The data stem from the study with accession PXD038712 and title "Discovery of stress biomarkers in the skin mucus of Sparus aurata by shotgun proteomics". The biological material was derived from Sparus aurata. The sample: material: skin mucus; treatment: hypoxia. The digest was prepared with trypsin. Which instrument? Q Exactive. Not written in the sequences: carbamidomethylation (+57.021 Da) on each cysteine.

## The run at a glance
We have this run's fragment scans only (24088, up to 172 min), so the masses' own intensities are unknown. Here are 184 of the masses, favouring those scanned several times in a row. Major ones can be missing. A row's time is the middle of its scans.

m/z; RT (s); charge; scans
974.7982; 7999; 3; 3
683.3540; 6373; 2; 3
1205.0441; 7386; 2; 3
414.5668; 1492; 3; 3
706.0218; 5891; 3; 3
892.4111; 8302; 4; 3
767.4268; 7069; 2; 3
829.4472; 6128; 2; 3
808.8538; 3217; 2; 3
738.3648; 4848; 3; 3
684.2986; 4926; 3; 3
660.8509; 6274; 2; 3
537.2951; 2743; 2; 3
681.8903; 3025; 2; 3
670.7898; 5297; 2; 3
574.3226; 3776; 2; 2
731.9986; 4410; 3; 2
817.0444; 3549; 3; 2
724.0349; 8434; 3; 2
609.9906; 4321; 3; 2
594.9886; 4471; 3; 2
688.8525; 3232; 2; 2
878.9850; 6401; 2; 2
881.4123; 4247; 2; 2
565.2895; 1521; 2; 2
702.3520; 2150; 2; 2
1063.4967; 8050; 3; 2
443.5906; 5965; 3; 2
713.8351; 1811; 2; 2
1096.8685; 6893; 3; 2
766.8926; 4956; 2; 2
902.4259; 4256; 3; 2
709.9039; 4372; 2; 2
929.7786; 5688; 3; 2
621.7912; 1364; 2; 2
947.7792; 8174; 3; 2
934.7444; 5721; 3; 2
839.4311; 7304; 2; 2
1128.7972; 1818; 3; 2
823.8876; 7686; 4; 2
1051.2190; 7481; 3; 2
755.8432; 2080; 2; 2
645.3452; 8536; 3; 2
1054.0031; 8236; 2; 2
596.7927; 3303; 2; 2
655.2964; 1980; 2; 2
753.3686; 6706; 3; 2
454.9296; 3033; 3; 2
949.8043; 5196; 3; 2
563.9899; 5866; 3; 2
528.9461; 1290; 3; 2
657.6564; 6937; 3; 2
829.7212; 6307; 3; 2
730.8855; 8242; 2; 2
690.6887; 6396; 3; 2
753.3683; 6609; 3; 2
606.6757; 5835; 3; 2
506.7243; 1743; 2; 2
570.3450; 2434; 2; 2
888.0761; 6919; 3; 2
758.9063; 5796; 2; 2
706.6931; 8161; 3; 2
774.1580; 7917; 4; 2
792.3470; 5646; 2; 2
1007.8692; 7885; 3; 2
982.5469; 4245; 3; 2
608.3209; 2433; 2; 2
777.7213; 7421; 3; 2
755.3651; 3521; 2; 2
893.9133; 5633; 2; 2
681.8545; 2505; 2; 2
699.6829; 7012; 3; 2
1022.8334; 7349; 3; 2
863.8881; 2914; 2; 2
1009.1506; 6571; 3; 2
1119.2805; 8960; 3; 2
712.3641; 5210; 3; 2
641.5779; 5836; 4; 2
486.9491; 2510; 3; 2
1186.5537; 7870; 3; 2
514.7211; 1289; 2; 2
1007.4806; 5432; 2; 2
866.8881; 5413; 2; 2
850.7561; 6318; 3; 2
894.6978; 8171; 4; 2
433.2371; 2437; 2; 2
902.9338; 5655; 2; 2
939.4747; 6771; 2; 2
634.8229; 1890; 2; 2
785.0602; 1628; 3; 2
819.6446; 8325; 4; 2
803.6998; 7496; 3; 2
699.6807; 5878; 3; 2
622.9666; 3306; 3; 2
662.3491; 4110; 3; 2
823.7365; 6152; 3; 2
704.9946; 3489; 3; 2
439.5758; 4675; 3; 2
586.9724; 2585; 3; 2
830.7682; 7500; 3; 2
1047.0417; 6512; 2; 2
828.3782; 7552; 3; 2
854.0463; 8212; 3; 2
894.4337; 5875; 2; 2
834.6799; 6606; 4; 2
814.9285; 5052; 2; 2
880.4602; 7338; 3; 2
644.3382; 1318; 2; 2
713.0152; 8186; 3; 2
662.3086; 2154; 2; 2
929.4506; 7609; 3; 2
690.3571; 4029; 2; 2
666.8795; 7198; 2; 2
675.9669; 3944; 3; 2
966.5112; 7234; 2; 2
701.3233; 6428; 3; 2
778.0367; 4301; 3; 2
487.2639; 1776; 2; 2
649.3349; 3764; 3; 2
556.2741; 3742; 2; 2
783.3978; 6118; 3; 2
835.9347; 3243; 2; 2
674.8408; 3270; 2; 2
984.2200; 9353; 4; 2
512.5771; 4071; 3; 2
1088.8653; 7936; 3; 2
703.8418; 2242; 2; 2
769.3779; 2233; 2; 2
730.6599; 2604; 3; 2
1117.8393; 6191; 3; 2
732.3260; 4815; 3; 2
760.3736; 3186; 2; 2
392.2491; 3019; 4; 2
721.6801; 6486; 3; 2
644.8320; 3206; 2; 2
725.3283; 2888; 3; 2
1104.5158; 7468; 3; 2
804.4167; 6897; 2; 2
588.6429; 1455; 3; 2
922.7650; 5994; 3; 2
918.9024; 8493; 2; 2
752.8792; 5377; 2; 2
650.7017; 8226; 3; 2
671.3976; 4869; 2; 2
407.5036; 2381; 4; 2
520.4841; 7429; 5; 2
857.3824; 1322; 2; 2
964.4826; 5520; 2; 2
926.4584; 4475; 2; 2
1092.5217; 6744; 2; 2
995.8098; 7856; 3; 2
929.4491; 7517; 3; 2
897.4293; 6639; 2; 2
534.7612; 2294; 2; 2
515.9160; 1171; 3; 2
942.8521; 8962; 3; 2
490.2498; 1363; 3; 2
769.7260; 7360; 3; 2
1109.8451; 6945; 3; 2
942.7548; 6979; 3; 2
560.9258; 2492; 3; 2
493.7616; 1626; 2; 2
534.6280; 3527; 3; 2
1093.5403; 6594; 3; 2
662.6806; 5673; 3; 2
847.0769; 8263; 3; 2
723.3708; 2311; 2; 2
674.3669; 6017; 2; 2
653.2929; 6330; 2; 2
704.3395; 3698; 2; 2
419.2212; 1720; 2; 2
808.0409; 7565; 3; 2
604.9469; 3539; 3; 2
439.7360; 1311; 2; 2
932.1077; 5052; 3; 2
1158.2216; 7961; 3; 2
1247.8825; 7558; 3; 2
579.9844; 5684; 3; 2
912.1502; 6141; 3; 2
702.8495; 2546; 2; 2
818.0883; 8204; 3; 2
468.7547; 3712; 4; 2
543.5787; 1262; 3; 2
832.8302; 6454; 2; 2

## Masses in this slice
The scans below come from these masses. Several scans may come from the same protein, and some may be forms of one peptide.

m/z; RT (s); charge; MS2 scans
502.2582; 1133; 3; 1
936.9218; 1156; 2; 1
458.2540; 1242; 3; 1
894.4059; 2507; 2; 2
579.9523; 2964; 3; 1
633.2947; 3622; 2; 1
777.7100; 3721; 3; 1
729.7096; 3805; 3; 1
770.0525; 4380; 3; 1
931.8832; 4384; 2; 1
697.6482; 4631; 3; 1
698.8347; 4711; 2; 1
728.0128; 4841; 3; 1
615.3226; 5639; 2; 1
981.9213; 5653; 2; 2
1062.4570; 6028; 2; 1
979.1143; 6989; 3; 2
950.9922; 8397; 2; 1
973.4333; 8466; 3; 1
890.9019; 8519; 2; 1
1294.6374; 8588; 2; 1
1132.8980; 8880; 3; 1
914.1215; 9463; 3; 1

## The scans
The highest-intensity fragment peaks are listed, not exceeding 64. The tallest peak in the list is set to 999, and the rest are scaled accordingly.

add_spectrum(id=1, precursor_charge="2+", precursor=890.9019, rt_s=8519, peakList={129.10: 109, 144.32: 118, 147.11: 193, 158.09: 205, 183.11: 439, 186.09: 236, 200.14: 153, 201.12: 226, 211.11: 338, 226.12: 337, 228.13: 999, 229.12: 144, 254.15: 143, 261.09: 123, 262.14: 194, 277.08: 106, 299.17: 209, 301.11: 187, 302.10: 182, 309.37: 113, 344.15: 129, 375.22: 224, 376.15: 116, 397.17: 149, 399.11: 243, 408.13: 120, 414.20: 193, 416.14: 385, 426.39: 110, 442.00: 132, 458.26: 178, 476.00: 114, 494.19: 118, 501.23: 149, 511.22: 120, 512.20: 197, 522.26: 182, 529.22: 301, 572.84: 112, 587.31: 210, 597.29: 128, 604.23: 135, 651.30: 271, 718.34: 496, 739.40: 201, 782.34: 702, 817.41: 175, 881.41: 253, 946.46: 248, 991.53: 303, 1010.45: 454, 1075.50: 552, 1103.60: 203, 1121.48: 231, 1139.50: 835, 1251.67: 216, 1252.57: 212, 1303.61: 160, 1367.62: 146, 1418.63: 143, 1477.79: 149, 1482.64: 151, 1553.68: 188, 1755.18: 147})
Best candidate: INADDIEEVMEM[Oxidation]LDK
ID confidence: almost certain
Source protein: Protein S100-A5-like (s100w, A0A671WB74)
Fragment assignments:
- 147.11: y1
- 262.14: y2
- 375.22: y3
- 522.26: y4
- 651.30: y5
- 782.34: y6
- 881.41: y7
- 1010.45: y8
- 1139.50: y9
- 1252.57: y10
- 1482.64: y12
- 1553.68: y13
- 228.13: b2
- 299.17: b3
- 414.20: b4
- 529.22: b5
- 129.10: y1-H2O
- 458.26: y4-CH4SO
- 587.31: y5-CH4SO
- 718.34: y6-CH4SO
- 817.41: y7-CH4SO
- 946.46: y8-CH4SO
- 1075.50: y9-CH4SO
- 1121.48: y9-H2O
- 1303.61: y11-CH4SO
- 1418.63: y12-CH4SO
- 211.11: b2-NH3
- 397.17: b4-NH3
- 511.22: b5-H2O
- 512.20: b5-NH3
- 200.14: a2
- 501.23: a5
- 158.09: int. NA-CO
- 186.09: int. NA
- 201.12: int. DI-CO
- 229.12: int. DI
- 261.09: int. ME
- 277.08: int. EM[Oxidation]
- 301.11: int. NAD
- 302.10: int. ADD
- 344.15: int. DDI
- 376.15: int. M[Oxidation]LD
- 408.13: int. MEM[Oxidation]
- 416.14: int. NADD

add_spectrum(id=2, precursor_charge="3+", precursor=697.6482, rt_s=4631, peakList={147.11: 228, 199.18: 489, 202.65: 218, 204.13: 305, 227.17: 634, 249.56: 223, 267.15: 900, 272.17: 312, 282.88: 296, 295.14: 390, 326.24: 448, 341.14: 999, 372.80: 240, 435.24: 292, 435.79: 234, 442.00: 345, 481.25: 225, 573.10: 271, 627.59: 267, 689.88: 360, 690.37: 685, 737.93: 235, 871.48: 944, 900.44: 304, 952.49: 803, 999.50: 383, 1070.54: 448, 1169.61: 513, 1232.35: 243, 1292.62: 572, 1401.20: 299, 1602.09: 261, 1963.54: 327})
Best candidate: FFSEGCAPGADPSSVFCKK
ID confidence: highly likely
Source protein: Serotransferrin (Tf, F2YLA1)
Fragment assignments:
- 147.11: y1
- 435.24: y3
- 952.49: y8
- 1292.62: y12
- 295.14: b2
- 267.15: a2
- 341.14: int. PGAD
Apparently also in the isolation window: LIVAVEQEEIPR (2+, m/z 698.40): b2 227.17, y2 272.17, b3 326.24, y7 900.44, y8 999.50, y9 1070.54, y10 1169.61

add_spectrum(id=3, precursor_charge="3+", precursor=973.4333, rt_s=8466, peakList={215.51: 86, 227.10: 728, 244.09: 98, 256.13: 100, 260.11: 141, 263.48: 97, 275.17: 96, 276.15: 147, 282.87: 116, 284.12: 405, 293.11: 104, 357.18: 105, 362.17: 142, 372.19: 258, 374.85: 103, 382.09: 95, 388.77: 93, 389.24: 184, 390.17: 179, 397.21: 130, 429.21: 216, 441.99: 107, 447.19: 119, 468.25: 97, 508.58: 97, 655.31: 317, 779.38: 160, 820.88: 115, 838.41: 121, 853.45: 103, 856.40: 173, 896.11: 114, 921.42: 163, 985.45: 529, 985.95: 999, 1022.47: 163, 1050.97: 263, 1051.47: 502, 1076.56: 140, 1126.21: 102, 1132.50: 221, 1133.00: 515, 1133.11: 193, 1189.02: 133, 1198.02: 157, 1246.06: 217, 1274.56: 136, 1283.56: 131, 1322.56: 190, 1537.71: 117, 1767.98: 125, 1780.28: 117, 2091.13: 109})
Best candidate: [Gln->pyro-Glu]-QFLGPEYMGAMASLRQCTDSTSDLEK
ID confidence: highly likely
Source protein: Serotransferrin (Tf, F2YLA1)
Fragment assignments:
- 276.15: y2
- 389.24: y3
- 779.38: y7
- 921.42: y16 2+
- 985.45: y18 2+
- 1050.97: y19 2+
- 1132.50: y20 2+
- 372.19: b3
- 429.21: b4
- 655.31: b6
- 260.11: int. MGA
- 284.12: int. GPE
- 390.17: int. PEY
- 397.21: int. LGPE
- 447.19: int. GPEY
- 985.95: y18 2+ 13C
- 1051.47: y19 2+ 13C
- 1133.00: y20 2+ 13C

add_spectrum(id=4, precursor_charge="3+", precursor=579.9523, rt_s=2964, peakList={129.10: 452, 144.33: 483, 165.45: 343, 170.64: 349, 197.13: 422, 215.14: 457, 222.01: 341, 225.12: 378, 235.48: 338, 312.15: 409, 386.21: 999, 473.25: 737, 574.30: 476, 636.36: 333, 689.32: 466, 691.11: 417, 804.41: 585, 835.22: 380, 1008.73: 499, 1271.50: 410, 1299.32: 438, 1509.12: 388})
Best candidate: ELGAVHVDVEDTSPNR
ID confidence: highly likely
Source protein: BolA family member 2B (BOLA2B, A0A671URR6)
Fragment assignments:
- 386.21: y3
- 473.25: y4
- 574.30: y5
- 689.32: y6
- 225.12: b2-H2O
- 215.14: a2

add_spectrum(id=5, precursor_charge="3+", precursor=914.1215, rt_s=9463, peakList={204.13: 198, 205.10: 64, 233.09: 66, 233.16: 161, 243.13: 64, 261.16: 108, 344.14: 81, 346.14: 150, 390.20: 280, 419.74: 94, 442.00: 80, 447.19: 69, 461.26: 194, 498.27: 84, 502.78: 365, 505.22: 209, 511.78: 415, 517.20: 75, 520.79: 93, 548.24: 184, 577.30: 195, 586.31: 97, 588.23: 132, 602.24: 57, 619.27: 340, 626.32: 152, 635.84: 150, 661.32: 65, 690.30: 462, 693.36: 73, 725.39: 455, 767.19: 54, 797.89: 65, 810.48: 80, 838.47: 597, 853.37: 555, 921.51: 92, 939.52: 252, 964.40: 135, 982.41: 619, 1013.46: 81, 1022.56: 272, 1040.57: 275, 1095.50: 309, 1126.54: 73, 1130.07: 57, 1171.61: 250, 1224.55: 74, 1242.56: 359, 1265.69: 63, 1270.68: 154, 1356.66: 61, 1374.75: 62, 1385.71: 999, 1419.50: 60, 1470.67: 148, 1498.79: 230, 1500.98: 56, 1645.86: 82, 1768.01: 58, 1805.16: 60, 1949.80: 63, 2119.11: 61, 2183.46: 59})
Best candidate: [Acetyl]-ARLDQVITTMVDIFLEYANDGEGK
ID confidence: almost certain
Source protein: Protein S100-A5-like (s100w, A0A671WB74)
Fragment assignments:
- 204.13: y2
- 390.20: y4
- 505.22: y5
- 619.27: y6
- 690.30: y7
- 853.37: y8
- 982.41: y9
- 1095.50: y10
- 1242.56: y11
- 1470.67: y13
- 498.27: b4
- 626.32: b5
- 725.39: b6
- 838.47: b7
- 419.74: b7 2+
- 939.52: b8
- 1040.57: b9
- 520.79: b9 2+
- 1171.61: b10
- 586.31: b10 2+
- 1270.68: b11
- 635.84: b11 2+
- 1385.71: b12
- 693.36: b12 2+
- 1498.79: b13
- 1645.86: b14
- 602.24: y6-NH3
- 964.40: y9-H2O
- 1224.55: y11-H2O
- 921.51: b8-H2O
- 461.26: b8-H2O 2+
- 1022.56: b9-H2O
- 511.78: b9-H2O 2+
- 577.30: b10-H2O 2+
- 810.48: a7
- 205.10: int. TM-CO
- 233.09: int. TM
- 233.16: int. IF-CO
- 243.13: int. LE
- 261.16: int. IF
- 346.14: int. MVD
- 447.19: int. TMVD

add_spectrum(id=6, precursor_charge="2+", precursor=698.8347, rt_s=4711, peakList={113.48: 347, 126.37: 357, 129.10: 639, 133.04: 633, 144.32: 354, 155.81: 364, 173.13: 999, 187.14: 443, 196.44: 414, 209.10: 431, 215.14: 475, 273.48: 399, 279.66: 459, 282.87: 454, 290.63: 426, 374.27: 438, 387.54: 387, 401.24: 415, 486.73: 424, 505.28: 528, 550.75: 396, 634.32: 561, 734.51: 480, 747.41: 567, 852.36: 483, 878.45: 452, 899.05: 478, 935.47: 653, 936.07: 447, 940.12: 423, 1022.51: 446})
Best candidate: LTCSGMLEMVQK
ID confidence: almost certain
Source protein: Complement C3-like (LOC115582832, A0A671XQY0)
Fragment assignments:
- 505.28: y4
- 634.32: y5
- 747.41: y6
- 878.45: y7
- 935.47: y8
- 1022.51: y9
- 215.14: b2
- 129.10: y1-H2O
- 187.14: a2
- 133.04: imm(C(cam))

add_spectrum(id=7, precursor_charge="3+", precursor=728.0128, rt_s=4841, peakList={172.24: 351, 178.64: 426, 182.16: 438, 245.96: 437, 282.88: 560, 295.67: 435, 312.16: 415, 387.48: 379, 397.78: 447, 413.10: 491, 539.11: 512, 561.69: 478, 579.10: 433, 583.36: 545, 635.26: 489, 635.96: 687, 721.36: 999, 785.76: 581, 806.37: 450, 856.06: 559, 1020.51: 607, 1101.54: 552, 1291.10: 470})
Best candidate: no peptide assigned

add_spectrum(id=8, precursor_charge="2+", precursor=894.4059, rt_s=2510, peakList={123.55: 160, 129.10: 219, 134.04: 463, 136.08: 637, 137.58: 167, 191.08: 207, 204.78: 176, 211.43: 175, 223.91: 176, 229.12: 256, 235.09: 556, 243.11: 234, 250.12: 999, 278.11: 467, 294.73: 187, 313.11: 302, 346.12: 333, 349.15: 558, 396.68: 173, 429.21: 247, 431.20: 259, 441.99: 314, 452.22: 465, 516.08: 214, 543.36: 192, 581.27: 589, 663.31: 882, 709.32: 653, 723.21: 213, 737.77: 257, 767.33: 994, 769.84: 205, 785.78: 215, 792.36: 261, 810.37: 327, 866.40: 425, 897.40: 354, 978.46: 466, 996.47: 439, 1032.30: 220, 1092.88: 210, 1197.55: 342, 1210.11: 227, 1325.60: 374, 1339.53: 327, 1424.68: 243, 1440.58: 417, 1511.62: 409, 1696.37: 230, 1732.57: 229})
Best candidate: HTDNLQTSVSNQVETD
ID confidence: almost certain
Source protein: Neurobeachin (LRBA, A0A671U652)
Fragment assignments:
- 134.04: y1
- 235.09: y2
- 581.27: b5
- 709.32: b6
- 810.37: b7
- 897.40: b8
- 996.47: b9
- 1197.55: b11
- 1325.60: b12
- 663.31: b12 2+
- 1424.68: b13
- 346.12: y3-H2O
- 792.36: b7-H2O
- 429.21: int. VSNQ

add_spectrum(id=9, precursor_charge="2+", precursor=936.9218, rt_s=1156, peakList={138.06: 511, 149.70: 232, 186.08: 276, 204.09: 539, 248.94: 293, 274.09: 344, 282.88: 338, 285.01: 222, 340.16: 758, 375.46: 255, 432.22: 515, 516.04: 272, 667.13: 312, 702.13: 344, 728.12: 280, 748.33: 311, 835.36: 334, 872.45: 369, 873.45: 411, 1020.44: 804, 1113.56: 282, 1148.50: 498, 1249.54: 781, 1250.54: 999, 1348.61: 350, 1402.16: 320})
Best candidate: NAPNQVTQGQSSNDGAER
ID confidence: highly likely
Source protein: Mucin-5AC-like (LOC115574765, A0A671YMJ9)
Fragment assignments:
- 432.22: y4
- 748.33: y7
- 835.36: y8
- 1020.44: y10
- 1148.50: y11
- 1249.54: y12
- 1348.61: y13
- 340.16: int. PNQ
- 1250.54: y12 13C

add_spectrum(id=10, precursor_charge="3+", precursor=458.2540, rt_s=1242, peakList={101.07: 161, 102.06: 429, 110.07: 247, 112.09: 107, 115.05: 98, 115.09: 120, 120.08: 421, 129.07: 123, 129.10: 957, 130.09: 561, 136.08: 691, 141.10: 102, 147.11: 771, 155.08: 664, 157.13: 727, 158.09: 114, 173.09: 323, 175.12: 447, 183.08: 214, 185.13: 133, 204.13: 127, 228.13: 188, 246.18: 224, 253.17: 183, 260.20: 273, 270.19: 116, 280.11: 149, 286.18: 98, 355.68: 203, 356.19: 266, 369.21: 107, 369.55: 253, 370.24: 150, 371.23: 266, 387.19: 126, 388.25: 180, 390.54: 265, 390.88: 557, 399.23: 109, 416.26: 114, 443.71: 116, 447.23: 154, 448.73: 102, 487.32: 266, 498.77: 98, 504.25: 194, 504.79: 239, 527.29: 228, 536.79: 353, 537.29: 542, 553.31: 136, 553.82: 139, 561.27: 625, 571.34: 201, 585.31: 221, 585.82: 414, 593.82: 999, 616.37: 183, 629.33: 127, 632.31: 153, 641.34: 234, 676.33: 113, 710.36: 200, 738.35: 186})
Best candidate: IREQNNEVQLK isolated at M+2
ID confidence: almost certain
Source protein: Structural maintenance of chromosomes protein (SMC2, A0A671YH47)
Fragment assignments:
- 147.11: y1
- 260.20: y2
- 388.25: y3
- 487.32: y4
- 616.37: y5
- 629.33: y10 2+
- 270.19: b2
- 399.23: b3
- 527.29: b4
- 641.34: b5
- 129.10: y1-H2O
- 130.09: y1-NH3
- 370.24: y3-H2O
- 371.23: y3-NH3
- 253.17: b2-NH3
- 738.35: b6-NH3
- 101.07: imm(Q)
- 102.06: imm(E)
- 112.09: imm(R-NH3)

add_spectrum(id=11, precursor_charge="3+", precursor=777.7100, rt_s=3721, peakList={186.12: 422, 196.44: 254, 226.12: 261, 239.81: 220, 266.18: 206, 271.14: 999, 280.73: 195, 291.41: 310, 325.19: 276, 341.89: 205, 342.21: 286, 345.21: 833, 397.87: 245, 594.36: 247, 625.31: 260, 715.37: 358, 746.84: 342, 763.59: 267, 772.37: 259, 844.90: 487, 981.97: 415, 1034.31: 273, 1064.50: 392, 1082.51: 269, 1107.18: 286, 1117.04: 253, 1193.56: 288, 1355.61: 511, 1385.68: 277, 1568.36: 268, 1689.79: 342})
Best candidate: VGNVCLPVHYQGYENQQPTK
ID confidence: highly likely
Source protein: Ribonuclease A-domain domain-containing protein (A0A671XL53)
Fragment assignments:
- 345.21: y3
- 715.37: y6
- 1064.50: y9
- 1355.61: y11
- 746.84: y12 2+
- 844.90: y14 2+
- 271.14: b3
- 625.31: b6-H2O

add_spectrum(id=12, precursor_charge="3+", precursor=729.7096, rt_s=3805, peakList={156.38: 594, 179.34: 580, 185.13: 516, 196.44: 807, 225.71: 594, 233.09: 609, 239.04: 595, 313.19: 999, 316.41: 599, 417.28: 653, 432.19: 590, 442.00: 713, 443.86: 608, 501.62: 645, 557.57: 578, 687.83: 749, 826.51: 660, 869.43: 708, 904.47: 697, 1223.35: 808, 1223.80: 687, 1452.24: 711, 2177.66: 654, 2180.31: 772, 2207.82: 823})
Best candidate: not identified

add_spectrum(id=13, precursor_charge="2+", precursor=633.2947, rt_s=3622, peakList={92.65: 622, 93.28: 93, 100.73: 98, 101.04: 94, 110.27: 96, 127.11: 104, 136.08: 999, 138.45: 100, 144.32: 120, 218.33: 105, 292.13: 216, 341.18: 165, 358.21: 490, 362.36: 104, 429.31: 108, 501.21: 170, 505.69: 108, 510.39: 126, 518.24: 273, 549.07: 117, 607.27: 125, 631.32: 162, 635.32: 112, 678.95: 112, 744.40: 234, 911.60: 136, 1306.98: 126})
Best candidate: DDYQLICPNK
ID confidence: highly likely
Source protein: Serotransferrin (Tf, F2YLA1)
Fragment assignments:
- 358.21: y3
- 518.24: y4
- 631.32: y5
- 744.40: y6
- 341.18: y3-NH3
- 501.21: y4-NH3
- 292.13: int. YQ
- 136.08: imm(Y)

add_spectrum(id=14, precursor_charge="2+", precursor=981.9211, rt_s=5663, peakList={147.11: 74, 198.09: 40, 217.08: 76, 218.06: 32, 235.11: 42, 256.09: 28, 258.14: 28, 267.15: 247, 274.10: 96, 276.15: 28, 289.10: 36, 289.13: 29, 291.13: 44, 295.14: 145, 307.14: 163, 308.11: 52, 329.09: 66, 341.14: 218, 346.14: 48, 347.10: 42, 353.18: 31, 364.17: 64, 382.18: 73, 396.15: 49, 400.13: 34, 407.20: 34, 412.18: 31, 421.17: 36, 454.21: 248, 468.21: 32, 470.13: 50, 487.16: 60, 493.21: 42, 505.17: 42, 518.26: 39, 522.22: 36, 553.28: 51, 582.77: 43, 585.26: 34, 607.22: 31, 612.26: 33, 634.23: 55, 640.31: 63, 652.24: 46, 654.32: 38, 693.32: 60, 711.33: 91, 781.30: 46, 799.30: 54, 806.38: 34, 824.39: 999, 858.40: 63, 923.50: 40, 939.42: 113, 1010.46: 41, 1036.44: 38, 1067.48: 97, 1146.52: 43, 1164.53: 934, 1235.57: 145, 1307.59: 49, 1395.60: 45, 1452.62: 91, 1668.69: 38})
Relative to scan 2, the neutral mass is about 128.10 Da lighter. Recurring here: that scan's b2 and y1. Shifted by that mass: scan 2's y3 to 307.14 (y2 here), y8 to 824.39 (y7 here), y12 to 1164.53 (y11 here).
Best candidate: FFSEGCAPGADPSSVFCK
ID confidence: almost certain
Source protein: Serotransferrin (Tf, F2YLA1)
Fragment assignments:
- 147.11: y1
- 307.14: y2
- 454.21: y3
- 553.28: y4
- 640.31: y5
- 824.39: y7
- 939.42: y8
- 1010.46: y9
- 1067.48: y10
- 1164.53: y11
- 582.77: y11 2+
- 1235.57: y12
- 1395.60: y13
- 1452.62: y14
- 1668.69: y16
- 295.14: b2
- 382.18: b3
- 799.30: b7
- 289.13: y2-H2O
- 806.38: y7-H2O
- 1146.52: y11-H2O
- 364.17: b3-H2O
- 493.21: b4-H2O
- 781.30: b7-H2O
- 267.15: a2
- 217.08: int. SE
- 218.06: int. GC
- 235.11: int. FS
- 256.09: int. SEG-H2O
- 274.10: int. SEG
- 289.10: int. GCA
- 308.11: int. FC
- 329.09: int. EGC-H2O
- 341.14: int. PGAD
- 347.10: int. EGC
- 421.17: int. FSEG
- 518.26: int. PSSVF

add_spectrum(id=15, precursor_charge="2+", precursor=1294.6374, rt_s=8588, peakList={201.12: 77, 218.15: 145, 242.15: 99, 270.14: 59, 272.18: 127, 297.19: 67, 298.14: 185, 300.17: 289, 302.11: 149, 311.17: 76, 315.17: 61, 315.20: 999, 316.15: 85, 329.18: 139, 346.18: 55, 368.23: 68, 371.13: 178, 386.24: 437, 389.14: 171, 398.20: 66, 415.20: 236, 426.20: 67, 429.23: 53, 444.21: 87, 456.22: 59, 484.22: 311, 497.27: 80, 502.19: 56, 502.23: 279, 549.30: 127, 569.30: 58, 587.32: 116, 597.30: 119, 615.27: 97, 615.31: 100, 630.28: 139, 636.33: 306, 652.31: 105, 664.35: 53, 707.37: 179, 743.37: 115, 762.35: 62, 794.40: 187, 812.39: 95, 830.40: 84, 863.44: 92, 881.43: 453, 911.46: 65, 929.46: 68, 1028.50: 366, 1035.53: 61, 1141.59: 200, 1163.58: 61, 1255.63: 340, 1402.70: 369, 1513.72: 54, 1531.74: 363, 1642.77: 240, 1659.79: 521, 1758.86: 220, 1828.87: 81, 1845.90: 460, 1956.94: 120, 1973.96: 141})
Best candidate: IWDSLQSVQEFNLFSSASYAPAK
ID confidence: almost certain
Source protein: Serotransferrin (Tf, F2YLA1)
Fragment assignments:
- 218.15: y2
- 315.20: y3
- 386.24: y4
- 549.30: y5
- 636.33: y6
- 707.37: y7
- 794.40: y8
- 881.43: y9
- 1028.50: y10
- 1141.59: y11
- 1255.63: y12
- 1402.70: y13
- 1531.74: y14
- 1659.79: y15
- 1758.86: y16
- 1845.90: y17
- 1973.96: y18
- 300.17: b2
- 415.20: b3
- 502.23: b4
- 615.31: b5
- 743.37: b6
- 830.40: b7
- 201.12: y2-NH3
- 297.19: y3-H2O
- 368.23: y4-H2O
- 1513.72: y14-H2O
- 1642.77: y15-NH3
- 1828.87: y17-NH3
- 1956.94: y18-NH3
- 484.22: b4-H2O
- 597.30: b5-H2O
- 812.39: b7-H2O
- 911.46: b8-H2O
- 272.18: a2
- 587.32: a5
- 242.15: int. LQ
- 298.14: int. DSL-H2O
- 302.11: int. WD
- 311.17: int. SLQ-H2O
- 315.17: int. QSV
- 316.15: int. DSL
- 329.18: int. SLQ
- 371.13: int. WDS-H2O
- 389.14: int. WDS
- 444.21: int. DSLQ

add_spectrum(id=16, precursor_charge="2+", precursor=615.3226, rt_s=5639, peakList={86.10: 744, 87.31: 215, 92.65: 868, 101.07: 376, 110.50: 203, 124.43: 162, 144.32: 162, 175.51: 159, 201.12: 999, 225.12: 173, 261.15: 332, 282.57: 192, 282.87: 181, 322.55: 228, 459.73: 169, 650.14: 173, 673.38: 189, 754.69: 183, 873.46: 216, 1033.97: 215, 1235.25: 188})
Best candidate: DLQAELDAINK
ID confidence: highly likely
Source protein: Occludin a (OCLN, A0A671TRS2)
Fragment assignments:
- 261.15: y2
- 673.38: y6
- 873.46: y8
- 201.12: a2
- 86.10: imm(L/I)
- 101.07: imm(Q)

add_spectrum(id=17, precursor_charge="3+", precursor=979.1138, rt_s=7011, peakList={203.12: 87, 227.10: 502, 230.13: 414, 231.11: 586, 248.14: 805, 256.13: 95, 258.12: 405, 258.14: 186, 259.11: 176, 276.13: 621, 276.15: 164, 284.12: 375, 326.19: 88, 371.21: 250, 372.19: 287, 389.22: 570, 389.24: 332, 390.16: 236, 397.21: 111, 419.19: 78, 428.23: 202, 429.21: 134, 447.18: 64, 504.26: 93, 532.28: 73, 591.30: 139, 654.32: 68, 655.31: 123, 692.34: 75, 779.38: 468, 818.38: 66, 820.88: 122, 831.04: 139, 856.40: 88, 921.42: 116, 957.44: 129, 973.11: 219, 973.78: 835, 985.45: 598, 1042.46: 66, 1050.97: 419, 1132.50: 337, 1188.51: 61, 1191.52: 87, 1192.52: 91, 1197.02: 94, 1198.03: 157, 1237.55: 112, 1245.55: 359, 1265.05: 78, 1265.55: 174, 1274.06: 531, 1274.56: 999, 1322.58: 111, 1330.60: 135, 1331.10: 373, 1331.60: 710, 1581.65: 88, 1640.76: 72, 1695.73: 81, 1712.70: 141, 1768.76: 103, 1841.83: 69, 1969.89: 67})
Relative to scan 3, the neutral mass is about 17.04 Da heavier. The peaks in common include that scan's y2, y3, y7, y16 2+, y18 2+, y19 2+ and y20 2+.
Best candidate: QFLGPEYMGAMASLRQCTDSTSDLEK
ID confidence: almost certain
Source protein: Serotransferrin (Tf, F2YLA1)
Fragment assignments:
- 276.15: y2
- 389.24: y3
- 504.26: y4
- 591.30: y5
- 692.34: y6
- 779.38: y7
- 1841.83: y16
- 921.42: y16 2+
- 1969.89: y18
- 985.45: y18 2+
- 1050.97: y19 2+
- 1132.50: y20 2+
- 1197.02: y21 2+
- 1245.55: y22 2+
- 276.13: b2
- 389.22: b3
- 1274.06: b23 2+
- 1330.60: b24 2+
- 258.14: y2-H2O
- 1042.46: y19-NH3 2+
- 1188.51: y21-NH3 2+
- 258.12: b2-H2O
- 259.11: b2-NH3
- 371.21: b3-H2O
- 372.19: b3-NH3
- 428.23: b4-H2O
- 429.21: b4-NH3
- 654.32: b6-H2O
- 655.31: b6-NH3
- 818.38: b7-NH3
- 1265.05: b23-H2O 2+
- 248.14: a2
- 973.11: precursor-H2O 3+
- 227.10: int. PE
- 284.12: int. GPE
- 390.16: int. PEY
- 397.21: int. LGPE
- 447.18: int. GPEY
- 1265.55: b23-H2O 2+ 13C
- 1274.56: b23 2+ 13C
- 1331.10: b24 2+ 13C
- 1331.60: b24 2+ 13C2

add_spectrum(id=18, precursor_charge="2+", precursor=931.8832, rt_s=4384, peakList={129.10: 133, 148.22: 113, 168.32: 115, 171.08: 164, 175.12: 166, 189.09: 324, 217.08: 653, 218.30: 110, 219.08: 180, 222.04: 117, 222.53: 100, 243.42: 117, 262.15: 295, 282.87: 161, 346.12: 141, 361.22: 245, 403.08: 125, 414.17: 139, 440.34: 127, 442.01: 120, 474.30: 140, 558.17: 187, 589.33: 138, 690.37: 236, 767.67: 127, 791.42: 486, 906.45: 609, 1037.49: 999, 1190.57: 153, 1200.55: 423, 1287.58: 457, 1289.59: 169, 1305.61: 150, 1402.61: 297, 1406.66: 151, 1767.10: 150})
Best candidate: SEEDDSYMDTSEIVSR
ID confidence: almost certain
Source protein: Complement C3-like (LOC115582832, A0A671XQY0)
Fragment assignments:
- 175.12: y1
- 262.15: y2
- 361.22: y3
- 474.30: y4
- 690.37: y6
- 791.42: y7
- 906.45: y8
- 1037.49: y9
- 1200.55: y10
- 1287.58: y11
- 1402.61: y12
- 217.08: b2
- 346.12: b3
- 558.17: b5-H2O
- 189.09: a2

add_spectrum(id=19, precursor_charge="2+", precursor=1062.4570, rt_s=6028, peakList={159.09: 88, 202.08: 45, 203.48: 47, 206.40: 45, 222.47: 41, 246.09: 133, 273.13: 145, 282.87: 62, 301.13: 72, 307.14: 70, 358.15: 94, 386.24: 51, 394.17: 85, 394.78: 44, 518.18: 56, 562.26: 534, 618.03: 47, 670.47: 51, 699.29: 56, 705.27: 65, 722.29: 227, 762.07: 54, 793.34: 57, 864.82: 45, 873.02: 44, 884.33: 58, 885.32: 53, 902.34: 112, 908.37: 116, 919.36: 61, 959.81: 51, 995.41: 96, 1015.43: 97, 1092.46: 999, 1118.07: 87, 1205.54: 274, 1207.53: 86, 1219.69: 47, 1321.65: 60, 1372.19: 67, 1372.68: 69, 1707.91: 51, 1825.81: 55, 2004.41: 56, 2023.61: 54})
Best candidate: NWGCSNTVIPSWCPASCK
ID confidence: almost certain
Source protein: Cysteine rich secretory protein 3 (CRISP3, A0A671VSM2)
Fragment assignments:
- 307.14: y2
- 394.17: y3
- 562.26: y5
- 722.29: y6
- 908.37: y7
- 995.41: y8
- 1092.46: y9
- 1205.54: y10
- 301.13: b2
- 358.15: b3
- 518.18: b4
- 919.36: b8
- 705.27: y6-NH3
- 902.34: b8-NH3
- 1015.43: b9-NH3
- 273.13: a2
- 202.08: int. SN
- 699.29: int. PSWCPA
- 159.09: imm(W)

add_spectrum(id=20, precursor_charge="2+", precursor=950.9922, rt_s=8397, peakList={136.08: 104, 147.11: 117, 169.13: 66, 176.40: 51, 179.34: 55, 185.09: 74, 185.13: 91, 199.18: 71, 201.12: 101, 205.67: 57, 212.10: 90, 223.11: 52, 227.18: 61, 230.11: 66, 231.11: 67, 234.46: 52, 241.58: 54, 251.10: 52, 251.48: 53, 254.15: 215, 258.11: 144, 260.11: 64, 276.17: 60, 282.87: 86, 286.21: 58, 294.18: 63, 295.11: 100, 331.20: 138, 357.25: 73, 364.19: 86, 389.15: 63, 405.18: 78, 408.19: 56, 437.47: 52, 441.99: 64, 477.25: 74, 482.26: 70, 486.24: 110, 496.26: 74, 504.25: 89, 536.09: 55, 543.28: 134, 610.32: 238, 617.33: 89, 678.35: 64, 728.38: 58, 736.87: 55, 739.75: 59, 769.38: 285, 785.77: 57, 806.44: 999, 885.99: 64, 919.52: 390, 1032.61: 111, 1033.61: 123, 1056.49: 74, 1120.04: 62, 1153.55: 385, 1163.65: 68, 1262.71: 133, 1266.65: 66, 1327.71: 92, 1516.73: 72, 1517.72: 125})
Best candidate: ASLISYLPTWPEPDPSK
ID confidence: almost certain
Source protein: Mucin-5AC-like (LOC115574765, A0A671YMJ9)
Fragment assignments:
- 147.11: y1
- 331.20: y3
- 543.28: y5
- 769.38: y7
- 1056.49: y9
- 1153.55: y10
- 1266.65: y11
- 1516.73: y13
- 254.15: b3-H2O
- 617.33: b6-H2O
- 364.19: int. ISY
- 136.08: imm(Y)

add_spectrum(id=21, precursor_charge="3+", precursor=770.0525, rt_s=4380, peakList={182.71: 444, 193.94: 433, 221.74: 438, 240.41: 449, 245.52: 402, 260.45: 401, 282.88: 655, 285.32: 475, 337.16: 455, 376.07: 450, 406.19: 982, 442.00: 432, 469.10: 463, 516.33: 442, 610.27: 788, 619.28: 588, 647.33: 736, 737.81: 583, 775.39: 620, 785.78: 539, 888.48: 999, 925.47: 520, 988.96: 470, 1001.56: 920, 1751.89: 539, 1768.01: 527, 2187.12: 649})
Best candidate: KGEYLTDNGGNSAILQLQSGDK
ID confidence: about even
Source protein: Complement C1q-like protein 4 (LOC115589600, A0A671VVK4), if the peptide is right
Fragment assignments:
- 406.19: y4
- 647.33: y6
- 775.39: y7
- 888.48: y8
- 1001.56: y9

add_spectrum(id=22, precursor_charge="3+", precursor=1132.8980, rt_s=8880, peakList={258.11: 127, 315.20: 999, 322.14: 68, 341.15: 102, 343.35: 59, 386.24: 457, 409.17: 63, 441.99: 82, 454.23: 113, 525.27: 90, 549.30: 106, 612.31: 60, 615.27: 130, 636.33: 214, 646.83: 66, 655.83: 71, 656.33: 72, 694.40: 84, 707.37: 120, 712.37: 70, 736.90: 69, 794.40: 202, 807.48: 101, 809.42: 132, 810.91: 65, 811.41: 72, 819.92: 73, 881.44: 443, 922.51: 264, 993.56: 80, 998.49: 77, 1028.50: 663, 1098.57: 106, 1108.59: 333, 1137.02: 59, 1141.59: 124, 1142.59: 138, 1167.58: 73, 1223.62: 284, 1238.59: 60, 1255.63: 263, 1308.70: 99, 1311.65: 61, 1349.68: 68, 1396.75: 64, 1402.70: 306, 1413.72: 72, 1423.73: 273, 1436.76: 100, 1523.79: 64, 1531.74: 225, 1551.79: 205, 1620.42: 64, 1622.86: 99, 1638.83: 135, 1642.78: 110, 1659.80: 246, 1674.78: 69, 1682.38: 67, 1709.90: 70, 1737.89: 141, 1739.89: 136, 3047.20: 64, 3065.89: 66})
Relative to scan 15, the neutral mass is about 808.41 Da heavier. The peaks in common include scan 15's y8, y9, y10, y11, y12, y13, y14 and y15. Moved by the same mass: scan 15's b2 to 1108.59 (b9 here), b3 to 1223.62 (b10 here), b5 to 1423.73 (b12 here), b6 to 1551.79 (b13 here), b7 to 1638.83 (b14 here).
Best candidate: DPQLAQRIWDSLQSVQEFNLFSSASYAPAK
ID confidence: almost certain
Source protein: Serotransferrin (Tf, F2YLA1)
Fragment assignments:
- 315.20: y3
- 386.24: y4
- 549.30: y5
- 636.33: y6
- 707.37: y7
- 794.40: y8
- 881.44: y9
- 1028.50: y10
- 1141.59: y11
- 1255.63: y12
- 1402.70: y13
- 1531.74: y14
- 1659.80: y15
- 341.15: b3
- 454.23: b4
- 525.27: b5
- 809.42: b7
- 922.51: b8
- 1108.59: b9
- 1223.62: b10
- 612.31: b10 2+
- 655.83: b11 2+
- 1423.73: b12
- 712.37: b12 2+
- 1551.79: b13
- 1638.83: b14
- 819.92: b14 2+
- 1737.89: b15
- 1238.59: y12-NH3
- 1642.78: y15-NH3
- 646.83: b11-H2O 2+
- 810.91: b14-H2O 2+
- 811.41: b14-NH3 2+
- 1523.79: a13
- 1709.90: a15
- 258.11: int. QE
- 322.14: int. FSS
- 409.17: int. SASY
- 694.40: int. PQLAQR
- 656.33: b11 2+ 13C
- 1142.59: y11 13C

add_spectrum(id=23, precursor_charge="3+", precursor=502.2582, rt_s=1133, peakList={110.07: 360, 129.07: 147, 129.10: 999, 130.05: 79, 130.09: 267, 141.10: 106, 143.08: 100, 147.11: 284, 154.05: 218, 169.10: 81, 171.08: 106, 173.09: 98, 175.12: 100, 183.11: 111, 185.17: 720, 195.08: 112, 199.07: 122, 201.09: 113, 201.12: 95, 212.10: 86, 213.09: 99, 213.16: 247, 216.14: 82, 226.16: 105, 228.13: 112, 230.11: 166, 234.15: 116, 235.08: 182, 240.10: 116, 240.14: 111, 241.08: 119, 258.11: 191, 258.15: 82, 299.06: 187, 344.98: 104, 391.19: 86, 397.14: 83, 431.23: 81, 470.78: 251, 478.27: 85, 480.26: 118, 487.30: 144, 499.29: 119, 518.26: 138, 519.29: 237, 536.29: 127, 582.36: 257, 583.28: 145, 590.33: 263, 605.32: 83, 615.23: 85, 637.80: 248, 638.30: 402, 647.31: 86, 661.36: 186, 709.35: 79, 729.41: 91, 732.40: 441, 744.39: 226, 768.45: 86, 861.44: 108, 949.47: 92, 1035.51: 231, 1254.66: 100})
Best candidate: LVQESSEAAASERK
ID confidence: almost certain
Source protein: Neurobeachin (LRBA, A0A671U652)
Fragment assignments:
- 147.11: y1
- 519.29: y4
- 590.33: y5
- 661.36: y6
- 732.40: y7
- 861.44: y8
- 431.23: y8 2+
- 1035.51: y10
- 518.26: y10 2+
- 213.16: b2
- 129.10: y1-H2O
- 130.09: y1-NH3
- 637.80: y12-H2O 2+
- 185.17: a2
- 212.10: int. AAS-H2O
- 230.11: int. AAS

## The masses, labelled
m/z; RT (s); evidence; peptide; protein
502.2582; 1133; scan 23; LVQESSEAAASERK; LRBA
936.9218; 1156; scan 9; NAPNQVTQGQSSNDGAER; Mucin-5AC-like (A0A671YMJ9)
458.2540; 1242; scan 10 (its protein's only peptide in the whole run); IREQNNEVQLK isolated at M+2; SMC2 (rests on one peptide)
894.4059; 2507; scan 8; HTDNLQTSVSNQVETD; LRBA
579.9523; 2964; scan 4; ELGAVHVDVEDTSPNR; BOLA2B
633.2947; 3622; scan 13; DDYQLICPNK; Serotransferrin (F2YLA1)
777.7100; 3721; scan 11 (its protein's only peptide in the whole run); VGNVCLPVHYQGYENQQPTK; Ribonuclease A-domain domain-containing protein (A0A671XL53) (rests on one peptide)
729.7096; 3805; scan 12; no label; -
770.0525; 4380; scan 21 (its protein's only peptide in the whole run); KGEYLTDNGGNSAILQLQSGDK (uncertain); Complement C1q-like protein 4 (A0A671VVK4), if the peptide is right (rests on one peptide)
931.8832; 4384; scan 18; SEEDDSYMDTSEIVSR; Complement C3-like (A0A671XQY0)
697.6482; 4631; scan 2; FFSEGCAPGADPSSVFCKK; Serotransferrin (F2YLA1)
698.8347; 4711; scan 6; LTCSGMLEMVQK; Complement C3-like (A0A671XQY0)
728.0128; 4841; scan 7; no label; -
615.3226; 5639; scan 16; DLQAELDAINK; OCLN
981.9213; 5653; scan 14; FFSEGCAPGADPSSVFCK; Serotransferrin (F2YLA1)
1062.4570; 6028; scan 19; NWGCSNTVIPSWCPASCK; CRISP3
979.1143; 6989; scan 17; QFLGPEYMGAMASLRQCTDSTSDLEK; Serotransferrin (F2YLA1)
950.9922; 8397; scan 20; ASLISYLPTWPEPDPSK; Mucin-5AC-like (A0A671YMJ9)
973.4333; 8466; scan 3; [Gln->pyro-Glu]-QFLGPEYMGAMASLRQCTDSTSDLEK; Serotransferrin (F2YLA1)
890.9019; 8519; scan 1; INADDIEEVMEM[Oxidation]LDK; s100w
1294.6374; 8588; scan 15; IWDSLQSVQEFNLFSSASYAPAK; Serotransferrin (F2YLA1)
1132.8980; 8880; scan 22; DPQLAQRIWDSLQSVQEFNLFSSASYAPAK; Serotransferrin (F2YLA1)
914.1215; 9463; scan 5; [Acetyl]-ARLDQVITTMVDIFLEYANDGEGK; s100w

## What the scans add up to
- Scans 1 and 5: 2 peptides of Protein S100-A5-like (s100w, A0A671WB74). These scans cover residues 2-25 and 51-65 of its 110 residues.
- Scans 2, 3, 13, 14, 15, 17 and 22: 6 peptides of Serotransferrin (Tf, F2YLA1). These scans cover residues 263-292, 481-499, 564-573 and 655-680 of its 691 residues.
- Scans 6 and 18: 2 peptides of Complement C3-like (LOC115582832, A0A671XQY0). These scans cover residues 737-752 and 1632-1643 of its 1651 residues.
- Scans 8 and 23: 2 peptides of Neurobeachin (LRBA, A0A671U652). These scans cover residues 1030-1043 and 1076-1091 of its 2863 residues.
- Scans 9 and 20: 2 peptides of Mucin-5AC-like (LOC115574765, A0A671YMJ9). These scans cover residues 390-406 and 1235-1252 of its 1507 residues.